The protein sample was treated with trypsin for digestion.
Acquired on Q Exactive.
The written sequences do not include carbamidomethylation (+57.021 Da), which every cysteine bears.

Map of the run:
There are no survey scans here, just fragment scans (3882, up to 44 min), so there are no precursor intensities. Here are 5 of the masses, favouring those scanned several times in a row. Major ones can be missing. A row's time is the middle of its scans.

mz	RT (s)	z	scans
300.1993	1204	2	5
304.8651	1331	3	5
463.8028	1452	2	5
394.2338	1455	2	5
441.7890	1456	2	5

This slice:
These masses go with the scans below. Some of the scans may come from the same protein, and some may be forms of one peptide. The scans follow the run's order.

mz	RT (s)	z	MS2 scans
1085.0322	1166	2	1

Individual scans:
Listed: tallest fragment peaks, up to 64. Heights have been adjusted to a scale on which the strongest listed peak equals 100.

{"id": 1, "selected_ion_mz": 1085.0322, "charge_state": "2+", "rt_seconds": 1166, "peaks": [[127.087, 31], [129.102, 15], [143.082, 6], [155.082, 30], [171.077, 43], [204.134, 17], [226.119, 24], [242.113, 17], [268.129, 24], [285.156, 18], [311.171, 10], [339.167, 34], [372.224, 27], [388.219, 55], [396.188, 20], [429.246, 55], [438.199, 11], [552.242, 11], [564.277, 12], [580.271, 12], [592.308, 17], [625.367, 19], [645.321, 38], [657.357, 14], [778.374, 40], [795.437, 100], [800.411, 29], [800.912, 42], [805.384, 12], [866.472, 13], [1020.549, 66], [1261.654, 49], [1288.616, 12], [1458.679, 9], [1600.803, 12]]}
Best hit: GETGPSGPPGAP[+15.9949]GAPGAP[+15.9949]GPVGPAGK
Estimated confidence: tentative, 40%
Next best: none in contention
Assigned peaks: 204.134 is y2 +GK, 372.224 is y4 +PA, 429.246 is y5 +G, 625.367 is y7 +PV, 795.437 is y9 +P[+15.9949]G, 866.472 is y10 +A, 1020.549 is y12 +PG, 1261.654 is y15 +P[+15.9949]GA, 129.102 is y1-H2O, 226.119 is int. PGA, 242.113 is int. GPS, 268.129 is int. P[+15.9949]GP, 311.171 is int. GPVG, 339.167 is int. PSGP, 396.188 is int. PGAP[+15.9949]G

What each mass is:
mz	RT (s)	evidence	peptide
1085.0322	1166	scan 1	GETGPSGPPGAP[+15.9949]GAPGAP[+15.9949]GPVGPAGK (only a guess)